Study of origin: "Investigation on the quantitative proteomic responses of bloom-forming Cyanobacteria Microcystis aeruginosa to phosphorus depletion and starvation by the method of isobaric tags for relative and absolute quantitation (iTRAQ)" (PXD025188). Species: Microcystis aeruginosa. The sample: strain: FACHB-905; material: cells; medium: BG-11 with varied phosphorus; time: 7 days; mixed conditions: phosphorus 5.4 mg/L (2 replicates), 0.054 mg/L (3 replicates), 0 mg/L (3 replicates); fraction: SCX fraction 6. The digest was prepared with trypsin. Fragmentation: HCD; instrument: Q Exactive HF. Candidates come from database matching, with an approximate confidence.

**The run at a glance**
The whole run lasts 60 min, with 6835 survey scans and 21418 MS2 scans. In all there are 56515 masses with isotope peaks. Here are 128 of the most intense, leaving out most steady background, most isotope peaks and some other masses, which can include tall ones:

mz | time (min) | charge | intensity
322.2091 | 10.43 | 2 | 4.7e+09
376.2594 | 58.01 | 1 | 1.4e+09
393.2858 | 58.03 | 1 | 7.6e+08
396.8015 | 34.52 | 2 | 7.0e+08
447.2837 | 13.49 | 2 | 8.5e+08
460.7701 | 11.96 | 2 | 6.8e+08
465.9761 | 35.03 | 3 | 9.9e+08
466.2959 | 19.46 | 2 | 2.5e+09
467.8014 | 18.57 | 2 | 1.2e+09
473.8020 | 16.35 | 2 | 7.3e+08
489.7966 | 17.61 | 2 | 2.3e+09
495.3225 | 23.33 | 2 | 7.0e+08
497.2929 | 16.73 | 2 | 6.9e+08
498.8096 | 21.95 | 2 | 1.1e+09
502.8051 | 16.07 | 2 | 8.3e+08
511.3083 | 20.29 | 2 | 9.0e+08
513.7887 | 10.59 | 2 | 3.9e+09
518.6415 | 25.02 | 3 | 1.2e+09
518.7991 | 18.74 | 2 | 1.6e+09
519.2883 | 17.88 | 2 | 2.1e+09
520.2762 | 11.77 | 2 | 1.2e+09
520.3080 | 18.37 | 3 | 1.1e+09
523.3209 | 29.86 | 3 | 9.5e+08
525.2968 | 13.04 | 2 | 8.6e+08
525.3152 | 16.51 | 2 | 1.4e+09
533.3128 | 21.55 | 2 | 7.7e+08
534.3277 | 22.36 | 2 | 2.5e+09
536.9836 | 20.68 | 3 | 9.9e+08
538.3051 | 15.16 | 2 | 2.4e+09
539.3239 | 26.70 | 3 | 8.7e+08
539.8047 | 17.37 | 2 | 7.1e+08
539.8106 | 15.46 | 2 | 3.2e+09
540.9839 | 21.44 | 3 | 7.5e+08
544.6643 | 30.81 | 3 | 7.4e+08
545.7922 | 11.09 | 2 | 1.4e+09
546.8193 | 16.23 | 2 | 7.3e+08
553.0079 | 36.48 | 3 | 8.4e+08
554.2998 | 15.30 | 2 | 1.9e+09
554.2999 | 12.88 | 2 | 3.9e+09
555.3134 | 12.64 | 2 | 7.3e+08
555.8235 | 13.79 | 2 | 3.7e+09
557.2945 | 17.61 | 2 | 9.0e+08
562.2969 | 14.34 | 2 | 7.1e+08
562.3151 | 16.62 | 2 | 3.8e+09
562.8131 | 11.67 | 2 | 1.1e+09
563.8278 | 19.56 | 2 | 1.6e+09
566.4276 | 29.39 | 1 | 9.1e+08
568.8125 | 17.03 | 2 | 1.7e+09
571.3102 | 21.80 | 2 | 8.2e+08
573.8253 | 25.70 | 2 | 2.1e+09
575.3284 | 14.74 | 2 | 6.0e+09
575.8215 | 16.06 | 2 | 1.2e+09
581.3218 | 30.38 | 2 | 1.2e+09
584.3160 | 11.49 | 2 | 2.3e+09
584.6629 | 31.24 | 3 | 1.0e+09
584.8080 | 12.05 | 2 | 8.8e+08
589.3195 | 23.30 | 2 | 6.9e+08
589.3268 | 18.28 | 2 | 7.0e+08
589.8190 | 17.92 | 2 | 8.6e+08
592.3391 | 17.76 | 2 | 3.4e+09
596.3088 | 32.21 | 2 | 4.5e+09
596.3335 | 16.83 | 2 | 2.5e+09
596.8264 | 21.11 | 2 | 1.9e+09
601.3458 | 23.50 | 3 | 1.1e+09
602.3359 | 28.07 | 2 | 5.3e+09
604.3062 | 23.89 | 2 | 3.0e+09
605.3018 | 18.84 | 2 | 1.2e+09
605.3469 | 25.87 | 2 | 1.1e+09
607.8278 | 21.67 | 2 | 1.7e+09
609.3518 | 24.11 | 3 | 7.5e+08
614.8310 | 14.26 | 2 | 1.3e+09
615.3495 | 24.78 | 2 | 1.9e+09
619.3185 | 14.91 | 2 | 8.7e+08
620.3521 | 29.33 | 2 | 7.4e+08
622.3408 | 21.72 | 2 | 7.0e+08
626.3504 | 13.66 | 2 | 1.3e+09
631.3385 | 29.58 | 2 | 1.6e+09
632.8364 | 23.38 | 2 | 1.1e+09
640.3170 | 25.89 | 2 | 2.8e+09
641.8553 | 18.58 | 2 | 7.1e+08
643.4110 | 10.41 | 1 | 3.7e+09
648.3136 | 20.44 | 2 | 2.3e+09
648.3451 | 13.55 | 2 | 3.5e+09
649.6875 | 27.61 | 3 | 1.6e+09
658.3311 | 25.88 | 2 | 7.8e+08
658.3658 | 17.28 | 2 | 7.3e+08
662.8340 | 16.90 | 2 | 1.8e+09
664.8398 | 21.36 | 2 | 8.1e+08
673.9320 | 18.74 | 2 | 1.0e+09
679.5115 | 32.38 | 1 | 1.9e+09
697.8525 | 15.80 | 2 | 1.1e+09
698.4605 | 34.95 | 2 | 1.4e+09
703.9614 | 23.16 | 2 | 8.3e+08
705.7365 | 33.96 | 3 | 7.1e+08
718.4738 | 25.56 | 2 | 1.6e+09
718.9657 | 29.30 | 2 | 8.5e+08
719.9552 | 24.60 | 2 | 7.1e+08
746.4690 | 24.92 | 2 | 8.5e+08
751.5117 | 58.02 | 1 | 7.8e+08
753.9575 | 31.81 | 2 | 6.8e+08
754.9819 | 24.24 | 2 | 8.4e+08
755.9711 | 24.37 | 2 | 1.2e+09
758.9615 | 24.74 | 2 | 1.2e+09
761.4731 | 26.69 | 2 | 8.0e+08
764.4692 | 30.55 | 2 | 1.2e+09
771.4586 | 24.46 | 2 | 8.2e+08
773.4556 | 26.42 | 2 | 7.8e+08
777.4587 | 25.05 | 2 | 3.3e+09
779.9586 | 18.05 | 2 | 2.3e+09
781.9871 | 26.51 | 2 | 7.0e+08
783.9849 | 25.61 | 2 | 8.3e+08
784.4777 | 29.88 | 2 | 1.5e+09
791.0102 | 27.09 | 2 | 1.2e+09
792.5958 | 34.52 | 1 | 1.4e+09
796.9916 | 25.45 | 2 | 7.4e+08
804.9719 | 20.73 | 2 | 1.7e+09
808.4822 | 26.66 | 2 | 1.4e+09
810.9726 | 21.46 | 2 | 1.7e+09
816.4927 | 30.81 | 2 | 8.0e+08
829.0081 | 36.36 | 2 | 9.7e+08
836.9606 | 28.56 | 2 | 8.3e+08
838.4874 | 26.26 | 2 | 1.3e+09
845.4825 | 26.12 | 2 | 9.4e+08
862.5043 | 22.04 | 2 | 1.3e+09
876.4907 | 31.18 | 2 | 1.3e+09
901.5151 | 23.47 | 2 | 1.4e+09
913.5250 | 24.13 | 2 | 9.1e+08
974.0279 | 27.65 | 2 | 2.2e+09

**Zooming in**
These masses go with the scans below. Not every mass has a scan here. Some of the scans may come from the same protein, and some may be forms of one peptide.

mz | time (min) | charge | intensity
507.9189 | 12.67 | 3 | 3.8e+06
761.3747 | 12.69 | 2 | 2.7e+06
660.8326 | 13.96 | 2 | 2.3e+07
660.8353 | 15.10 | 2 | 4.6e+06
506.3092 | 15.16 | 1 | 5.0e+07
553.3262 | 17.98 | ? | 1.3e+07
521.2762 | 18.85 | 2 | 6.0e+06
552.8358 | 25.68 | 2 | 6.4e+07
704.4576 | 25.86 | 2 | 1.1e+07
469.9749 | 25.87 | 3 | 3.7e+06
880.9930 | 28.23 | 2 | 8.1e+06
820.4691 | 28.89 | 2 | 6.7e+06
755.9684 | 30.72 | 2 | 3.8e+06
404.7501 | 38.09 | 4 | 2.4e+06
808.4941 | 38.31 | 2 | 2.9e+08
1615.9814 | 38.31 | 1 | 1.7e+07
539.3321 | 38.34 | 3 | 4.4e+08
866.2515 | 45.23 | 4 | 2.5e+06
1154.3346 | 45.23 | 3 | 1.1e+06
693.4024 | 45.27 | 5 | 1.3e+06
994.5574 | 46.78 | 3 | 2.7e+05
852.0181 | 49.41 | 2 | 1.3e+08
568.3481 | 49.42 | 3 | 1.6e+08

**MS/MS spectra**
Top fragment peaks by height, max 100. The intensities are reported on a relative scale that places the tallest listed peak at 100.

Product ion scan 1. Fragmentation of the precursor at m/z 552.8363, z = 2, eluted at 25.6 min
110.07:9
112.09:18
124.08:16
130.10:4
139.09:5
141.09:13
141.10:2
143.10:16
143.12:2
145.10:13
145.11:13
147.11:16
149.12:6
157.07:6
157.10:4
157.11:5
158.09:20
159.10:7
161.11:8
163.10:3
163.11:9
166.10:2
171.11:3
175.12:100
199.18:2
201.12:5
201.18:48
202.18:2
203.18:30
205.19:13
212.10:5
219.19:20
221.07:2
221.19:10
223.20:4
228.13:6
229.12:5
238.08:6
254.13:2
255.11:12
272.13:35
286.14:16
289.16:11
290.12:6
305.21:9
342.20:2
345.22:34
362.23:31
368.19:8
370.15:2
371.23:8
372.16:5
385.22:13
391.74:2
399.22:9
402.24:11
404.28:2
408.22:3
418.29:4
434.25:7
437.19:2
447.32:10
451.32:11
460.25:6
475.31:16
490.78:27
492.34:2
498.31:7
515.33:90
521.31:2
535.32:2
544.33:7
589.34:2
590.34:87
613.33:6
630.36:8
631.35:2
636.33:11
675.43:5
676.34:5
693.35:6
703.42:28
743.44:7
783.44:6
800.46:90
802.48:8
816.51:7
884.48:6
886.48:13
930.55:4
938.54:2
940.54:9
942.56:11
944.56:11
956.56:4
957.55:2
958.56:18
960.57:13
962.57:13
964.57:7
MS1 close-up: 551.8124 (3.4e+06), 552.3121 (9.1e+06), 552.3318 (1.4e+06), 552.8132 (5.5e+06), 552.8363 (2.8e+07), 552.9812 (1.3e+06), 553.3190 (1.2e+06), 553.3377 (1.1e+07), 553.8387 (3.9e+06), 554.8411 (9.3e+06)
Peak labels: [(175.12, "y1"), (289.16, "y2"), (402.24, "y3"), (515.33, "y4"), (630.36, "y5"), (743.44, "y6"), (362.23, "b1"), (475.31, "b2"), (590.34, "b3"), (703.42, "b4"), (816.51, "b5"), (930.55, "b6"), (157.11, "y1-18"), (158.09, "y1-17"), (272.13, "y2-17"), (385.22, "y3-17"), (498.31, "y4-17"), (613.33, "y5-17"), (447.32, "a2"), (675.43, "a4"), (544.33, "prec-17^2+"), (112.09, "immonium R-17"), (305.21, "tag ion")]
What it could be:
#1 [iTRAQ8plex]-GLDILNR (confidence 0.99)
Protein: PIN domain-containing protein (ycf81, B0JFX6)

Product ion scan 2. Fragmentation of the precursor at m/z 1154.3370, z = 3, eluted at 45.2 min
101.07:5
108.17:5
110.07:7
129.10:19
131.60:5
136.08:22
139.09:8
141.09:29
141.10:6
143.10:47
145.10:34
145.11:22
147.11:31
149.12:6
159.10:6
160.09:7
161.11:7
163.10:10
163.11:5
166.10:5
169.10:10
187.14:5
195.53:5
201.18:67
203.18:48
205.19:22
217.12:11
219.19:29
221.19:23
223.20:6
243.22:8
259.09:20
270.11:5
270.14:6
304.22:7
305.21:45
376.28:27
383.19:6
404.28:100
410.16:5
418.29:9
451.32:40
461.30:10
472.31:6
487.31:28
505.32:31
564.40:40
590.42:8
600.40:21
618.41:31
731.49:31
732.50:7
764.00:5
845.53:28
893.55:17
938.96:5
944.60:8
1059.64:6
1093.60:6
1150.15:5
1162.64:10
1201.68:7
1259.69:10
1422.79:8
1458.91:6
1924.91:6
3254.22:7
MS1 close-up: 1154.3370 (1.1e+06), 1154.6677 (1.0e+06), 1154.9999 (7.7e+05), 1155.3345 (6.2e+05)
Peak labels: [(451.32, "y1"), (564.40, "y2"), (893.55, "y5"), (1162.64, "y8"), (1201.68, "y19^2+"), (404.28, "b1"), (505.32, "b2"), (618.41, "b3"), (731.49, "b4"), (845.53, "b5"), (944.60, "b6"), (487.31, "b2-18"), (600.40, "b3-18"), (376.28, "a1"), (590.42, "a3"), (270.11, "internal PGD"), (101.07, "immonium Q"), (136.08, "immonium Y"), (305.21, "tag ion")]
What it could be:
#1 [iTRAQ8plex]-VTILNVNDLAQAVRPIYLPGDTLDLK[iTRAQ8plex] picked at isotope +1 (confidence 0.55)
#2 [iTRAQ8plex]-VTILNVN[Deamidated]DLAQAVRPIYLPGDTLDLK[iTRAQ8plex] (confidence 0.30)
A deamidated peptide is hard to tell from a heavier isotope of the unmodified one.
Protein: PIN domain-containing protein (ycf81, B0JFX6)

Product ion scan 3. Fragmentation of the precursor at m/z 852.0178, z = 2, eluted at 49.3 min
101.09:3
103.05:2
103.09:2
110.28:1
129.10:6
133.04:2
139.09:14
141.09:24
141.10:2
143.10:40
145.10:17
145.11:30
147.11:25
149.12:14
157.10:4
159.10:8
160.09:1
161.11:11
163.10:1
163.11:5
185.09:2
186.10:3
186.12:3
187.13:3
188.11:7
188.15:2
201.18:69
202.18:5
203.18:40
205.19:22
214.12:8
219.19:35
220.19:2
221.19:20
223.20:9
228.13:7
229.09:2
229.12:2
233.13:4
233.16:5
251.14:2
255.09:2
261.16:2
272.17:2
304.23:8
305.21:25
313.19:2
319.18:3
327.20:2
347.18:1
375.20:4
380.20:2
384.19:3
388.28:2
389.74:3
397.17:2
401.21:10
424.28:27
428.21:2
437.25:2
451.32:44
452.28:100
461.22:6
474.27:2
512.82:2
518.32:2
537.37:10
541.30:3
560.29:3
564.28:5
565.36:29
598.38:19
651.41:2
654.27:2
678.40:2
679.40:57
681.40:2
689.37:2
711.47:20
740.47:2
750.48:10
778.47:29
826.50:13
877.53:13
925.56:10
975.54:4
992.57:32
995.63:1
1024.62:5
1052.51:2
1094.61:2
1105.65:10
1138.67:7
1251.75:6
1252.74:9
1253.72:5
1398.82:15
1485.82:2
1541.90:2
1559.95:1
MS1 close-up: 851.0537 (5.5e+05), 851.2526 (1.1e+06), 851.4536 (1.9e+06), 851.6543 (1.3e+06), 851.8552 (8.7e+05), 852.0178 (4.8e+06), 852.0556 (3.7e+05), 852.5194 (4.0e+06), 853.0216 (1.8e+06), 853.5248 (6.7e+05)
Peak labels: [(451.32, "y1"), (598.38, "y2"), (711.47, "y3"), (826.50, "y4"), (925.56, "y5"), (1024.62, "y6"), (512.82, "y6^2+"), (1138.67, "y7"), (1251.75, "y8"), (452.28, "b1"), (565.36, "b2"), (679.40, "b3"), (778.47, "b4"), (877.53, "b5"), (992.57, "b6"), (1105.65, "b7"), (975.54, "b6-17"), (424.28, "a1"), (537.37, "a2"), (651.41, "a3"), (750.48, "a4"), (186.12, "internal NV-28"), (214.12, "internal NV"), (228.13, "internal IN"), (229.12, "internal DL"), (233.16, "internal LF-28"), (261.16, "internal LF"), (313.19, "internal NVV"), (327.20, "internal INV"), (428.21, "internal NVVD")]
What it could be:
#1 [iTRAQ8plex]-FINVVDLFK[iTRAQ8plex] (confidence 0.99)
Protein: Probable phosphoketolase (MAE_34870, B0JMM4)

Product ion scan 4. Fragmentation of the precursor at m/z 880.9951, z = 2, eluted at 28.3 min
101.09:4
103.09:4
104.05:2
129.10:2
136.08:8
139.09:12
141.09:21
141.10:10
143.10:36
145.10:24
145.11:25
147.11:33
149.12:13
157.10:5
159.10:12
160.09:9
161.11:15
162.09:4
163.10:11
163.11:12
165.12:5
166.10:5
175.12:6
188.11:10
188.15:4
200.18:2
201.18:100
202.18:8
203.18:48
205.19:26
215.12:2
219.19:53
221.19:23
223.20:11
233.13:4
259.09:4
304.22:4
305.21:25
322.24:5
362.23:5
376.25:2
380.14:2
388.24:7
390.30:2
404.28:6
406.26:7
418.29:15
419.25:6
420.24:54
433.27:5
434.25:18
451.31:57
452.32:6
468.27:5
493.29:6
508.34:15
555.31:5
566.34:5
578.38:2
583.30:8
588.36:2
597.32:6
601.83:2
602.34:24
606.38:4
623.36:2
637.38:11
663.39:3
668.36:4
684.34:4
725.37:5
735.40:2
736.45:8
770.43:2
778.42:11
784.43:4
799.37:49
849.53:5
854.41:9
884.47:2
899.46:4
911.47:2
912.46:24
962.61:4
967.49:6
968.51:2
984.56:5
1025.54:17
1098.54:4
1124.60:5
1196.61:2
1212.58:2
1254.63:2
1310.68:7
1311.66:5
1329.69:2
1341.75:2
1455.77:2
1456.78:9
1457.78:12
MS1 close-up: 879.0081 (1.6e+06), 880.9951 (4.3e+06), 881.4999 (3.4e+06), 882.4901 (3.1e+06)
Peak labels: [(451.31, "y1"), (566.34, "y2"), (637.38, "y3"), (736.45, "y4"), (849.53, "y5"), (962.61, "y6"), (1341.75, "y9"), (420.24, "b1"), (583.30, "b2"), (684.34, "b3"), (799.37, "b4"), (912.46, "b5"), (1025.54, "b6"), (1124.60, "b7"), (1310.68, "b9"), (555.31, "a2"), (380.14, "internal YTN[Deamidated]"), (136.08, "immonium Y"), (305.21, "tag ion")]
What it could be:
#1 [iTRAQ8plex]-DYTN[Deamidated]IIVADK[iTRAQ8plex] (confidence 0.99)
Protein: Probable phosphoketolase (MAE_34870, B0JMM4)

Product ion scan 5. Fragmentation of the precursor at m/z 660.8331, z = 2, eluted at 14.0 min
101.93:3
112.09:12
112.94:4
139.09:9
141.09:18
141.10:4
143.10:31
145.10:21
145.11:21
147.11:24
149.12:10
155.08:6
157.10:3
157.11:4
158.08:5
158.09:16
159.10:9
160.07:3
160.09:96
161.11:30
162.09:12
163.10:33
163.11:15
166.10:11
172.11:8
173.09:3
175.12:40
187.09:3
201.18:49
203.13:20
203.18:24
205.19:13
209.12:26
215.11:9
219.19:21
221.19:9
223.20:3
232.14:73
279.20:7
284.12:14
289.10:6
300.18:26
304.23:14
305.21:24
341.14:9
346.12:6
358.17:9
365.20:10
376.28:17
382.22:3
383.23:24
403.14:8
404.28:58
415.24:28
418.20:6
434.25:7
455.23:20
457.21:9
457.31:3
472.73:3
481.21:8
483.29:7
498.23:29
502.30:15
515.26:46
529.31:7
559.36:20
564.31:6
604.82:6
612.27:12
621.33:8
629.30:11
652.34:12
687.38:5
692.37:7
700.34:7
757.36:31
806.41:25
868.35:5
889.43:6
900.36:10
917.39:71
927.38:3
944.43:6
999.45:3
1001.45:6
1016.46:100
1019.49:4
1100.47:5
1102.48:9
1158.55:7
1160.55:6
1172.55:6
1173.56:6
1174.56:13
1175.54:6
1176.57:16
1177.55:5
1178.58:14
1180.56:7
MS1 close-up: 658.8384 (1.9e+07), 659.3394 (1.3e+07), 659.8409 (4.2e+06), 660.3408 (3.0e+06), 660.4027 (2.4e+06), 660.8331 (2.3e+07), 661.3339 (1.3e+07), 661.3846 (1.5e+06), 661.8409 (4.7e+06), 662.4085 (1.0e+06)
Peak labels: [(175.12, "y1"), (232.14, "y2"), (418.20, "y4"), (515.26, "y5"), (629.30, "y6"), (700.34, "y7"), (757.36, "y8"), (917.39, "y9"), (404.28, "b1"), (564.31, "b2"), (621.33, "b3"), (692.37, "b4"), (806.41, "b5"), (157.11, "y1-18"), (158.09, "y1-17"), (215.11, "y2-17"), (498.23, "y5-17"), (612.27, "y6-17"), (900.36, "y9-17"), (376.28, "a1"), (284.12, "internal PGE"), (289.10, "internal C[Carbamidomethyl]GA"), (341.14, "internal PGEG"), (403.14, "internal C[Carbamidomethyl]GAN"), (112.09, "immonium R-17")]
What it could be:
#1 [iTRAQ8plex]-VC[Carbamidomethyl]GANPGEGR (confidence 0.99)
Protein: UDP-3-O-acyl-N-acetylglucosamine deacetylase (lpxC, B0JQ20)

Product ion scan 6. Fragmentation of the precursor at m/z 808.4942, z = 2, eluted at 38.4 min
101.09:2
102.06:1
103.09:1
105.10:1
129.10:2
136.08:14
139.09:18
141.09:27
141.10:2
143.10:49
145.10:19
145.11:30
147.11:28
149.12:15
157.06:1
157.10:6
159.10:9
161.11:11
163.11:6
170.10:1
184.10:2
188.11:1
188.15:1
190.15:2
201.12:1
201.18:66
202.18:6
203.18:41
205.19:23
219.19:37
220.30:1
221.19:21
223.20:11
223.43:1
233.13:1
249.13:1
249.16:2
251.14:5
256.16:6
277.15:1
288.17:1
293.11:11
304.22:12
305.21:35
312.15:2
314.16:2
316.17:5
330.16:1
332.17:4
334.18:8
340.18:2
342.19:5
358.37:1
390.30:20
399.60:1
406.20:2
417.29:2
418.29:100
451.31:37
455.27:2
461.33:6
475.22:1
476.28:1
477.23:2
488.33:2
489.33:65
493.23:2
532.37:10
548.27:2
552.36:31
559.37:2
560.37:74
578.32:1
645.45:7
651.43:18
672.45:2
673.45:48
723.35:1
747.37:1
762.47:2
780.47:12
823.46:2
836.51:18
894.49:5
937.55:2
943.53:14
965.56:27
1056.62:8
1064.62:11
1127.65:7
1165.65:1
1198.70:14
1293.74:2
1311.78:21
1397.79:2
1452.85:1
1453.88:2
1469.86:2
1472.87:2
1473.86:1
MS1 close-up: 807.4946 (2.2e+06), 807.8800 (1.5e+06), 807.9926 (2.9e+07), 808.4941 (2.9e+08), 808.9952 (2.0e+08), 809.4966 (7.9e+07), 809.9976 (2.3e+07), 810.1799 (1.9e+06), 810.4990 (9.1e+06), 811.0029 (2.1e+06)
Peak labels: [(451.31, "y1"), (552.36, "y2"), (651.43, "y3"), (780.47, "y4"), (943.53, "y5"), (1056.62, "y6"), (1127.65, "y7"), (1198.70, "y8"), (418.29, "b1"), (489.33, "b2"), (560.37, "b3"), (673.45, "b4"), (836.51, "b5"), (965.56, "b6"), (1064.62, "b7"), (1165.65, "b8"), (762.47, "y4-18"), (390.30, "a1"), (461.33, "a2"), (532.37, "a3"), (645.45, "a4"), (937.55, "a6"), (201.12, "internal VT"), (249.16, "internal LY-28"), (256.16, "internal AAL"), (277.15, "internal LY"), (293.11, "internal YE"), (312.15, "internal EVT-18"), (330.16, "internal EVT"), (493.23, "internal YEVT"), (102.06, "immonium E"), (136.08, "immonium Y"), (305.21, "tag ion")]
What it could be:
#1 [iTRAQ8plex]-LAALYEVTK[iTRAQ8plex] (confidence 0.99)
Protein: Probable phosphoketolase (MAE_34870, B0JMM4)

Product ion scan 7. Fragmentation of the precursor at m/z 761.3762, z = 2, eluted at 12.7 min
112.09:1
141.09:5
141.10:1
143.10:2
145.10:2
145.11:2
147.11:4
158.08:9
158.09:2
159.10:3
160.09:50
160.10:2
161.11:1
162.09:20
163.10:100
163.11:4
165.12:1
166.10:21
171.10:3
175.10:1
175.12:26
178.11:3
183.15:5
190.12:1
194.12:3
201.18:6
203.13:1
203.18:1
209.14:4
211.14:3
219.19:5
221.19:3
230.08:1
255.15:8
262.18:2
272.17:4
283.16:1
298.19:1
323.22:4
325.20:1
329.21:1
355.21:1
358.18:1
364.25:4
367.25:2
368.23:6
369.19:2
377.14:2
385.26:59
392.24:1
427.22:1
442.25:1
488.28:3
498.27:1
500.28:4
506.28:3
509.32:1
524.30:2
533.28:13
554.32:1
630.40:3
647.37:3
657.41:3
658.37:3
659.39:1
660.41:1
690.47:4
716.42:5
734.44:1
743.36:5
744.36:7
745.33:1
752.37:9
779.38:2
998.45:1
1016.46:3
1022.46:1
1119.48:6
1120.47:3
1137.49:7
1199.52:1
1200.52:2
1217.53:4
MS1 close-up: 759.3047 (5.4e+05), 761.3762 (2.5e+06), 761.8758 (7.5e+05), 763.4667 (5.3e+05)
Peak labels: [(175.12, "y1"), (385.26, "y3"), (500.28, "y4"), (743.36, "y7"), (1016.46, "y10"), (392.24, "b1"), (506.28, "b2"), (779.38, "b5"), (1022.46, "b8"), (1137.49, "b9"), (158.09, "y1-17"), (367.25, "y3-18"), (368.23, "y3-17"), (998.45, "y10-18"), (488.28, "b2-18"), (1119.48, "b9-18"), (1120.47, "b9-17"), (1217.53, "b10-17"), (364.25, "a1"), (752.37, "prec-18^2+"), (112.09, "immonium R-17")]
What it could be:
#1 [iTRAQ8plex]-SNSGEGGEDPIR (confidence 0.98)
Protein: glutamate synthase (ferredoxin) (glsF, B0JJU1)

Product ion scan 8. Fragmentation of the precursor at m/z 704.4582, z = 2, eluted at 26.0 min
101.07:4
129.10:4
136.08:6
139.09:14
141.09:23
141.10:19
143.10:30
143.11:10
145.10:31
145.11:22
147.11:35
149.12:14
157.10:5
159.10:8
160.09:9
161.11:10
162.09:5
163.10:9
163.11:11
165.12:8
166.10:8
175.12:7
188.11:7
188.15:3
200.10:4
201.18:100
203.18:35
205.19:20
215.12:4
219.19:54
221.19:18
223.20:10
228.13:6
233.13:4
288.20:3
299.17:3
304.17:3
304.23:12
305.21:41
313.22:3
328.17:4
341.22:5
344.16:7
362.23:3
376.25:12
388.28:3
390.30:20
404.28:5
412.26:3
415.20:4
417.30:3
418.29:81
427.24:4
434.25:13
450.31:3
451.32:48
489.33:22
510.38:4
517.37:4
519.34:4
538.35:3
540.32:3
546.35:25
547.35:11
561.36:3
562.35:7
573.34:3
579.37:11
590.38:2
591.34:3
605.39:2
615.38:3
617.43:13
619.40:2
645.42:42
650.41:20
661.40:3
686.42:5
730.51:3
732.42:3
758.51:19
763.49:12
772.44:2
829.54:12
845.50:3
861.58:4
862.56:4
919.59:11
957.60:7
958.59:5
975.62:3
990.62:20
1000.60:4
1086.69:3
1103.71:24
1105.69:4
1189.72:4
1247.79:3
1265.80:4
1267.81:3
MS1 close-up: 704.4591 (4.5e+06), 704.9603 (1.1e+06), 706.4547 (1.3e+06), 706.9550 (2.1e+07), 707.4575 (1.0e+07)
Peak labels: [(451.32, "y1"), (579.37, "y2"), (650.41, "y3"), (763.49, "y4"), (862.56, "y5"), (919.59, "y6"), (990.62, "y7"), (418.29, "b1"), (489.33, "b2"), (546.35, "b3"), (645.42, "b4"), (758.51, "b5"), (829.54, "b6"), (957.60, "b7"), (561.36, "y2-18"), (562.35, "y2-17"), (390.30, "a1"), (617.43, "a4"), (730.51, "a5"), (228.13, "internal AGV"), (341.22, "internal AGVI"), (412.26, "internal VIAQ"), (101.07, "immonium Q"), (305.21, "tag ion")]
What it could be:
#1 [iTRAQ8plex]-IAGVIAQK[iTRAQ8plex] (confidence 0.99)
Protein: glutamate synthase (ferredoxin) (glsF, B0JJU1)

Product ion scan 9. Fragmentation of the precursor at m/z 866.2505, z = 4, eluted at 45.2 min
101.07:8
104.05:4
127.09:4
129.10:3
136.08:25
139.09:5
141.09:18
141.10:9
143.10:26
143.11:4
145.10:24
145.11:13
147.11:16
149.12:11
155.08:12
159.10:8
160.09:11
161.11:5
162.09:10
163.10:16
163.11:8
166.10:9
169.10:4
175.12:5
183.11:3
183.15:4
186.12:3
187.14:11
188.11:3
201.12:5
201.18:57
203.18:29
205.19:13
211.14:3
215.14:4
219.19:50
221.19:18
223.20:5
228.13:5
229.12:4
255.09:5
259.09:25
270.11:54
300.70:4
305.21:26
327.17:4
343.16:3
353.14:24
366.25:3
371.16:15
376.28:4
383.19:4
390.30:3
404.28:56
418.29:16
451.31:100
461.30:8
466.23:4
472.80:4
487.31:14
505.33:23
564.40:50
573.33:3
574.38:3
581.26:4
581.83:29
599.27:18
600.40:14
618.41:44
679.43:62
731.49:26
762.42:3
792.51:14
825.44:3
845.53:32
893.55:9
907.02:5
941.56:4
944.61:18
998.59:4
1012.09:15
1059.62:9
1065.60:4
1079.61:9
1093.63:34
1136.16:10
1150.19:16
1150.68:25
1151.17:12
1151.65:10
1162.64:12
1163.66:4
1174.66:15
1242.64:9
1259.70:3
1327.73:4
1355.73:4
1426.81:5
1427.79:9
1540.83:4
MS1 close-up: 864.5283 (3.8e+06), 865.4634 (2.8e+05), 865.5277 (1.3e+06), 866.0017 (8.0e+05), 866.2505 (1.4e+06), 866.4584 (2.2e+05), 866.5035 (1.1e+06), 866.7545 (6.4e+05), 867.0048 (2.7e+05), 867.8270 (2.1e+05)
Peak labels: [(451.31, "y1"), (564.40, "y2"), (679.43, "y3"), (792.51, "y4"), (893.55, "y5"), (1065.60, "y7"), (1162.64, "y8"), (581.83, "y8^2+"), (404.28, "b1"), (505.33, "b2"), (618.41, "b3"), (731.49, "b4"), (845.53, "b5"), (944.61, "b6"), (1059.62, "b7"), (1174.66, "b8"), (907.02, "b14^2+"), (1012.09, "b16^2+"), (1093.63, "b17^2+"), (487.31, "b2-18"), (600.40, "b3-18"), (1540.83, "b12-17"), (376.28, "a1"), (127.09, "internal PG-28"), (155.08, "internal PG"), (183.15, "internal PI-28"), (201.12, "internal DL-28"), (211.14, "internal PI"), (228.13, "internal LN"), (229.12, "internal DL"), (270.11, "internal PGD"), (101.07, "immonium Q"), (136.08, "immonium Y"), (305.21, "tag ion")]
What it could be:
#1 [iTRAQ8plex]-VTILNVN[Deamidated]DLAQAVRPIYLPGDTLDLK[iTRAQ8plex] picked at isotope +1 (confidence 0.90)
Protein: PIN domain-containing protein (ycf81, B0JFX6)

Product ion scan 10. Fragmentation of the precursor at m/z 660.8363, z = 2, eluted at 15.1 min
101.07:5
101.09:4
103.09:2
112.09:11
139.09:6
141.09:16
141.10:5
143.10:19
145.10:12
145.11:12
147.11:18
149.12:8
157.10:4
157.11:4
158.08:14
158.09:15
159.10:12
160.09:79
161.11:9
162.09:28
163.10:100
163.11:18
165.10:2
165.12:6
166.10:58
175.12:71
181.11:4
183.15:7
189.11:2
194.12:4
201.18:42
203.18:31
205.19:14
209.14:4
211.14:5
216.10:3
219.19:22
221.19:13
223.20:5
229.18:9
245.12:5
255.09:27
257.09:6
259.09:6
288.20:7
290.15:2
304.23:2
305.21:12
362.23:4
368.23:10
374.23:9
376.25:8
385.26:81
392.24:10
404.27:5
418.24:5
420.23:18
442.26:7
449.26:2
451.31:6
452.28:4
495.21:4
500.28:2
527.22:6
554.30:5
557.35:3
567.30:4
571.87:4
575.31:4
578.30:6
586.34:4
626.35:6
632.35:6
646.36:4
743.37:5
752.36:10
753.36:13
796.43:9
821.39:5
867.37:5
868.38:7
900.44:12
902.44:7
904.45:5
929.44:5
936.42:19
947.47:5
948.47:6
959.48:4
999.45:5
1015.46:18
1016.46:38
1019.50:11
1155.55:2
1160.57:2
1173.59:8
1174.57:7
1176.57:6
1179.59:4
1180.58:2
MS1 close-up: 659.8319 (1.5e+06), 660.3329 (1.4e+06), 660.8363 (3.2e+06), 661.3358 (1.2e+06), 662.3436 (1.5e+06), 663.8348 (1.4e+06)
Compared with scan 7, this peptide measures about 201.08 Da lighter. Shared peaks include scan 7's b1, y1, y3, y4 and y7. Shifted by that mass: that scan's b5 to 578.30 (b3 here), b8 to 821.39 (b6 here), b9 to 936.42 (b7 here).
Peak labels: [(175.12, "y1"), (288.20, "y2"), (385.26, "y3"), (500.28, "y4"), (743.37, "y7"), (929.44, "y9"), (392.24, "b1"), (449.26, "b2"), (578.30, "b3"), (821.39, "b6"), (936.42, "b7"), (157.11, "y1-18"), (158.09, "y1-17"), (368.23, "y3-17"), (1015.46, "b8-18"), (112.09, "immonium R-17")]
What it could be:
#1 [iTRAQ8plex]-SGEGGEDPIR (confidence 0.99)
Protein: glutamate synthase (ferredoxin) (glsF, B0JJU1)

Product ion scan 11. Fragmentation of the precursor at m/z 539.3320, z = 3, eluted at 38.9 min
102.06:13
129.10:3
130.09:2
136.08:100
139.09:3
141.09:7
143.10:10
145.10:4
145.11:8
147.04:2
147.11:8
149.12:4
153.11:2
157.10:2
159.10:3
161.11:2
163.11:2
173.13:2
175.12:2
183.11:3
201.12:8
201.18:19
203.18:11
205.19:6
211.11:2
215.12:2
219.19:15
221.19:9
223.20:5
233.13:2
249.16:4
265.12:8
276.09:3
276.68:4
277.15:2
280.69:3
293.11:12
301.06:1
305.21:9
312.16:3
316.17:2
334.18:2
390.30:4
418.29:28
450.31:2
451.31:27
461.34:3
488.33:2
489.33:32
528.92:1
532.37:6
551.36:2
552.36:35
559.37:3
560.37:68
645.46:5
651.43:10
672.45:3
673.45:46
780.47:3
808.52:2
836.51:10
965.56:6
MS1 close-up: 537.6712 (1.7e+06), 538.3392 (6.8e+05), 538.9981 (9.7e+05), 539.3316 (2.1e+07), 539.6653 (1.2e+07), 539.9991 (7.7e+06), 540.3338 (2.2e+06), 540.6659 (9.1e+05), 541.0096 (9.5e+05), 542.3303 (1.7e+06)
The same neutral mass as scan 6, at another charge and at about the same time. The peaks in common include scan 6's b3, b4, b5, b6, y1, y2, y3 and y4.
Peak labels: [(451.31, "y1"), (552.36, "y2"), (276.68, "y2^2+"), (651.43, "y3"), (780.47, "y4"), (418.29, "b1"), (489.33, "b2"), (560.37, "b3"), (673.45, "b4"), (836.51, "b5"), (965.56, "b6"), (390.30, "a1"), (532.37, "a3"), (645.46, "a4"), (808.52, "a5"), (173.13, "internal VT-28"), (183.11, "internal VT-18"), (201.12, "internal VT"), (249.16, "internal LY-28"), (265.12, "internal YE-28"), (277.15, "internal LY"), (293.11, "internal YE"), (102.06, "immonium E"), (136.08, "immonium Y"), (305.21, "tag ion")]
What it could be:
#1 [iTRAQ8plex]-LAALYEVTK[iTRAQ8plex] (confidence 0.99)
Protein: Probable phosphoketolase (MAE_34870, B0JMM4)

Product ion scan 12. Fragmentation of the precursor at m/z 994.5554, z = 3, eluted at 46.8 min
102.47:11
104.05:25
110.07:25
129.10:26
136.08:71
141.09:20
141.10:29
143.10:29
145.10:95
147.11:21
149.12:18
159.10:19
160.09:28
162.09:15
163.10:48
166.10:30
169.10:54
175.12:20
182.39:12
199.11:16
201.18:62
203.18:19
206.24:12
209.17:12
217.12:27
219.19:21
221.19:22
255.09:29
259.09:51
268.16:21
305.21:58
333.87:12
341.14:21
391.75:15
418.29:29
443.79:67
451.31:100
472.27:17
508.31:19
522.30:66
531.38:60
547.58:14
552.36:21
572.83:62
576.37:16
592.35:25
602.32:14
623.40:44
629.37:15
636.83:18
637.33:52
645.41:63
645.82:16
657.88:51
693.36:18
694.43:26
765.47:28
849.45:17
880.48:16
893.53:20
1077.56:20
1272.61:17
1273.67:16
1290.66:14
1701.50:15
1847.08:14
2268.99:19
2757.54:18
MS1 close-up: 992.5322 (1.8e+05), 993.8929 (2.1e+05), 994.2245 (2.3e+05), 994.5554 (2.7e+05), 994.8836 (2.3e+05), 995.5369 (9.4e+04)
Peak labels: [(451.31, "y1"), (552.36, "y2"), (623.40, "y3"), (694.43, "y4"), (765.47, "y5"), (893.53, "y6"), (418.29, "b1"), (531.38, "b2"), (645.41, "b3"), (1290.66, "b9"), (104.05, "immonium M"), (305.21, "tag ion")]
What it could be:
#1 [iTRAQ8plex]-LINPNSMESILVAEGTLQAAATK[iTRAQ8plex] picked at isotope +2 (confidence 0.90)
Protein: PIN domain-containing protein (ycf81, B0JFX6)

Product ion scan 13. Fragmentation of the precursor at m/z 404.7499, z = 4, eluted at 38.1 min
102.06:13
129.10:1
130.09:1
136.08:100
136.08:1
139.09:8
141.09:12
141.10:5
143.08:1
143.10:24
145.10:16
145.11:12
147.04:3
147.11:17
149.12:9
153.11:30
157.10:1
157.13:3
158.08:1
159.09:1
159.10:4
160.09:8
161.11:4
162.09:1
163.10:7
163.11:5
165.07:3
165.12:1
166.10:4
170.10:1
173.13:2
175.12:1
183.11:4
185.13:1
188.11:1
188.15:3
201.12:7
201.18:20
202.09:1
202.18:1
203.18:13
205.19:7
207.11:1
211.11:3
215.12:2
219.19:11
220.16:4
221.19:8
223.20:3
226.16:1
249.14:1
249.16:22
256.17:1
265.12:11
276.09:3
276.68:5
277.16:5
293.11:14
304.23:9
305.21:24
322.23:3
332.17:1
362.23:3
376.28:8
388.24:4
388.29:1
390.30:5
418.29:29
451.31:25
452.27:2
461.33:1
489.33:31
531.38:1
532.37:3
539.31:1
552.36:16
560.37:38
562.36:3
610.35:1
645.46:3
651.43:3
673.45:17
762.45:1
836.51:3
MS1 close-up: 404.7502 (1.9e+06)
The same neutral mass as scan 6, at another charge and at about the same time. The peaks in common include that scan's b1, b2, b3, b4, b5, y1, y2 and y3.
Peak labels: [(451.31, "y1"), (226.16, "y1^2+"), (552.36, "y2"), (276.68, "y2^2+"), (651.43, "y3"), (418.29, "b1"), (489.33, "b2"), (560.37, "b3"), (673.45, "b4"), (836.51, "b5"), (390.30, "a1"), (461.33, "a2"), (532.37, "a3"), (645.46, "a4"), (256.17, "internal AAL"), (102.06, "immonium E"), (136.08, "immonium Y"), (305.21, "tag ion")]
What it could be:
#1 [iTRAQ8plex]-LAALYEVTK[iTRAQ8plex] (confidence 0.99)
Protein: Probable phosphoketolase (MAE_34870, B0JMM4)

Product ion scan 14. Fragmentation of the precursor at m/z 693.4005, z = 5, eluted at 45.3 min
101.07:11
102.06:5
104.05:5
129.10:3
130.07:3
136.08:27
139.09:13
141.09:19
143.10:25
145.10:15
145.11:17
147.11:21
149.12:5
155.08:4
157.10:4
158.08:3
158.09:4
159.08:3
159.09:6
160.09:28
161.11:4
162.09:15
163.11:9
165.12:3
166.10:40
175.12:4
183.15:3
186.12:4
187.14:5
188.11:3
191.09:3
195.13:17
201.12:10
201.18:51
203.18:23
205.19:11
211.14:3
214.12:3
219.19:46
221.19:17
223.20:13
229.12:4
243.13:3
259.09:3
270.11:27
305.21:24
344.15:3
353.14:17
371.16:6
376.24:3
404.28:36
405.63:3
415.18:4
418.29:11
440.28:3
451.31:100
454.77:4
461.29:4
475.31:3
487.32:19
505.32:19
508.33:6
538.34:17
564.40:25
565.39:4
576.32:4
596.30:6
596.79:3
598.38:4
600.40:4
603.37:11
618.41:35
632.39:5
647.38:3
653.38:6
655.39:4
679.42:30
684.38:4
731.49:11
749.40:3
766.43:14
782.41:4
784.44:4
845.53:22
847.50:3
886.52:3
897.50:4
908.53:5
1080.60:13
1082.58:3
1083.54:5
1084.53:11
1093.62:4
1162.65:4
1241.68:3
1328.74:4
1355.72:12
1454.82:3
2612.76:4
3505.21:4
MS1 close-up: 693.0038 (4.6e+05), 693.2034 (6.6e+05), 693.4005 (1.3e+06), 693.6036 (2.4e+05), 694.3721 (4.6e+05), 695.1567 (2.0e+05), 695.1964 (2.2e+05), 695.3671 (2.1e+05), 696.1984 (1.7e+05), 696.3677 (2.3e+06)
Peak labels: [(451.31, "y1"), (564.40, "y2"), (679.42, "y3"), (1162.65, "y8"), (404.28, "b1"), (505.32, "b2"), (618.41, "b3"), (731.49, "b4"), (845.53, "b5"), (1093.62, "b17^2+"), (487.32, "b2-18"), (600.40, "b3-18"), (270.11, "internal PGD"), (371.16, "internal PGDT"), (415.18, "internal N[Deamidated]DLA"), (101.07, "immonium Q"), (136.08, "immonium Y"), (305.21, "tag ion")]
What it could be:
#1 [iTRAQ8plex]-VTILNVN[Deamidated]DLAQAVRPIYLPGDTLDLK[iTRAQ8plex] picked at isotope +2 (confidence 0.75)
#2 [iTRAQ8plex]-VTILNVNDLAQ[Deamidated]AVRPIYLPGDTLDLK[iTRAQ8plex] picked at isotope +2 (confidence 0.10)
Protein: PIN domain-containing protein (ycf81, B0JFX6)

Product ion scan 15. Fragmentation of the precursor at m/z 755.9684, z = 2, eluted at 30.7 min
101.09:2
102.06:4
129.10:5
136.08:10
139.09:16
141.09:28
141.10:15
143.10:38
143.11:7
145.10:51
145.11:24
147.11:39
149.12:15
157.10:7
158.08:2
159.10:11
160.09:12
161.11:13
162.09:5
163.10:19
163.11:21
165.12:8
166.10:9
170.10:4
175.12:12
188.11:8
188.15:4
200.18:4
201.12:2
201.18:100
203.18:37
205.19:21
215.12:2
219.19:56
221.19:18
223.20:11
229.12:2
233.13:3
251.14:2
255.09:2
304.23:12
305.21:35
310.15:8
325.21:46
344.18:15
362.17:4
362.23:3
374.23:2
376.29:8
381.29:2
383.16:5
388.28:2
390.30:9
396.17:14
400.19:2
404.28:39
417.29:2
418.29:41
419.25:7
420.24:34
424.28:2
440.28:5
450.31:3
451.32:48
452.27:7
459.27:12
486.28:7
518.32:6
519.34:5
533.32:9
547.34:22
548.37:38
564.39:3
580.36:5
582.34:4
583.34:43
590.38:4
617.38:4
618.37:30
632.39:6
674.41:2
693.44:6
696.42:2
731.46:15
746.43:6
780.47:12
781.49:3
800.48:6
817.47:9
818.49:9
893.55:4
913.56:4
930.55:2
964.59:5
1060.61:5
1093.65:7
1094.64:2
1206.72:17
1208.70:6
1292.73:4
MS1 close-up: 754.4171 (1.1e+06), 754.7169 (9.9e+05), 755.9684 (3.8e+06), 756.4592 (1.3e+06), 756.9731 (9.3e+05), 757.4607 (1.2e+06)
Peak labels: [(451.32, "y1"), (580.36, "y2"), (693.44, "y3"), (780.47, "y4"), (893.55, "y5"), (964.59, "y6"), (418.29, "b1"), (547.34, "b2"), (618.37, "b3"), (731.46, "b4"), (818.49, "b5"), (1060.61, "b7"), (800.48, "b5-18"), (913.56, "b6-18"), (390.30, "a1"), (519.34, "a2"), (590.38, "a3"), (102.06, "immonium E"), (305.21, "tag ion")]
What it could be:
#1 [iTRAQ8plex]-LEAISLEK[iTRAQ8plex] (confidence 0.99)
Protein: glutamate synthase (ferredoxin) (glsF, B0JJU1)

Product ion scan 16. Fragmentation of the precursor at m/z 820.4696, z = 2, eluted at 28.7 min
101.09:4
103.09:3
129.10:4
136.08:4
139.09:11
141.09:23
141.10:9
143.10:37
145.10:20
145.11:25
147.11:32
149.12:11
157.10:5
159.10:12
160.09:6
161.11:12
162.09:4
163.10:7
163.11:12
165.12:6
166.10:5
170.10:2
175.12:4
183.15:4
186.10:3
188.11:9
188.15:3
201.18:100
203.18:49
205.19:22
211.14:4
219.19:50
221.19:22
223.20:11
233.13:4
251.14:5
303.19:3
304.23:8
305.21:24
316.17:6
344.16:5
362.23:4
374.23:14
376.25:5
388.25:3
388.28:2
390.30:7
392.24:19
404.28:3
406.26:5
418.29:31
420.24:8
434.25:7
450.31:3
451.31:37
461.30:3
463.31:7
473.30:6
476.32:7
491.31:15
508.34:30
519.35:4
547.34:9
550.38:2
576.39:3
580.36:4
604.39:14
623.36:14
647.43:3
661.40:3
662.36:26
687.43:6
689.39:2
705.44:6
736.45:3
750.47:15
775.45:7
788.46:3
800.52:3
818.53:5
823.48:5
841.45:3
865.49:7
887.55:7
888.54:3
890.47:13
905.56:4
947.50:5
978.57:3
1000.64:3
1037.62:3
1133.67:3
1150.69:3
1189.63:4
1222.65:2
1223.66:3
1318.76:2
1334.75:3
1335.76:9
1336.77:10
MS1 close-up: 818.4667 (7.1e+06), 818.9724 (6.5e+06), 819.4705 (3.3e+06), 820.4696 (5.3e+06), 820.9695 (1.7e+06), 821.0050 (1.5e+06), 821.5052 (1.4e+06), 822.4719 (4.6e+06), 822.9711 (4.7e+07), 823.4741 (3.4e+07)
Peak labels: [(451.31, "y1"), (580.36, "y2"), (750.47, "y4"), (865.49, "y5"), (978.57, "y6"), (1222.65, "y8"), (418.29, "b1"), (547.34, "b2"), (662.36, "b3"), (775.45, "b4"), (890.47, "b5"), (947.50, "b6"), (1189.63, "b8"), (390.30, "a1"), (519.35, "a2"), (305.21, "tag ion"), (1223.66, "y8 M+1")]
What it could be:
#1 [iTRAQ8plex]-LEDLN[Deamidated]GLEK[iTRAQ8plex] (confidence 0.99)
Protein: Fluorescence recovery protein (MAE_18920, B0JWN4)

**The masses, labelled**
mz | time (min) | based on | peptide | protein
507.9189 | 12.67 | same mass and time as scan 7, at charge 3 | [iTRAQ8plex]-SNSGEGGEDPIR | glsF
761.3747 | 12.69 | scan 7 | [iTRAQ8plex]-SNSGEGGEDPIR | glsF
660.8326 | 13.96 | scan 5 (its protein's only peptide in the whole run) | [iTRAQ8plex]-VC[Carbamidomethyl]GANPGEGR | lpxC (rests on one peptide)
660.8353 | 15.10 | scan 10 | [iTRAQ8plex]-SGEGGEDPIR | glsF
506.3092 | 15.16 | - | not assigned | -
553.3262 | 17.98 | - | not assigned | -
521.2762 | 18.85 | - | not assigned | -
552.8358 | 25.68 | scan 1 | [iTRAQ8plex]-GLDILNR | ycf81
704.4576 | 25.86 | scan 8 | [iTRAQ8plex]-IAGVIAQK[iTRAQ8plex] | glsF
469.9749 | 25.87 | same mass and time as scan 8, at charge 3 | [iTRAQ8plex]-IAGVIAQK[iTRAQ8plex] | glsF
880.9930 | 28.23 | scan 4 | [iTRAQ8plex]-DYTN[Deamidated]IIVADK[iTRAQ8plex] | Probable phosphoketolase (B0JMM4)
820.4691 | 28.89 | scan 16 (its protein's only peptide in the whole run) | [iTRAQ8plex]-LEDLN[Deamidated]GLEK[iTRAQ8plex] | Fluorescence recovery protein (B0JWN4) (rests on one peptide)
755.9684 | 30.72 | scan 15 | [iTRAQ8plex]-LEAISLEK[iTRAQ8plex] | glsF
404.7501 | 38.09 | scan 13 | [iTRAQ8plex]-LAALYEVTK[iTRAQ8plex] | Probable phosphoketolase (B0JMM4)
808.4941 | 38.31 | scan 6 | [iTRAQ8plex]-LAALYEVTK[iTRAQ8plex] | Probable phosphoketolase (B0JMM4)
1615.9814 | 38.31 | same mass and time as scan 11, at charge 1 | [iTRAQ8plex]-LAALYEVTK[iTRAQ8plex] | Probable phosphoketolase (B0JMM4)
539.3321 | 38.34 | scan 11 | [iTRAQ8plex]-LAALYEVTK[iTRAQ8plex] | Probable phosphoketolase (B0JMM4)
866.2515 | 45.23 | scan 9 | [iTRAQ8plex]-VTILNVN[Deamidated]DLAQAVRPIYLPGDTLDLK[iTRAQ8plex] picked at isotope +1 | ycf81
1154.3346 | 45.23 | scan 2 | [iTRAQ8plex]-VTILNVNDLAQAVRPIYLPGDTLDLK[iTRAQ8plex] picked at isotope +1 (uncertain) | ycf81
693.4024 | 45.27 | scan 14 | [iTRAQ8plex]-VTILNVN[Deamidated]DLAQAVRPIYLPGDTLDLK[iTRAQ8plex] picked at isotope +2 (uncertain) | ycf81
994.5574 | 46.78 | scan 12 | [iTRAQ8plex]-LINPNSMESILVAEGTLQAAATK[iTRAQ8plex] picked at isotope +2 | ycf81
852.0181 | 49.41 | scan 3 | [iTRAQ8plex]-FINVVDLFK[iTRAQ8plex] | Probable phosphoketolase (B0JMM4)
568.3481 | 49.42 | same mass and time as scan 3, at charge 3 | [iTRAQ8plex]-FINVVDLFK[iTRAQ8plex] | Probable phosphoketolase (B0JMM4)

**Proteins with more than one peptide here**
- Scans 1, 2, 9, 12 and 14: 3 peptides of PIN domain-containing protein (ycf81, B0JFX6). These scans cover residues 140-162, 215-221 and 274-299 of its 359 residues.
- Scans 3, 4, 6, 11 and 13: 3 peptides of Probable phosphoketolase (MAE_34870, B0JMM4). These scans cover residues 439-447, 590-599 and 670-678 of its 806 residues.
- Scans 7, 8, 10 and 15: 4 peptides of glutamate synthase (ferredoxin) (glsF, B0JJU1). These scans cover residues 716-723, 919-930 and 1304-1311 of its 1534 residues.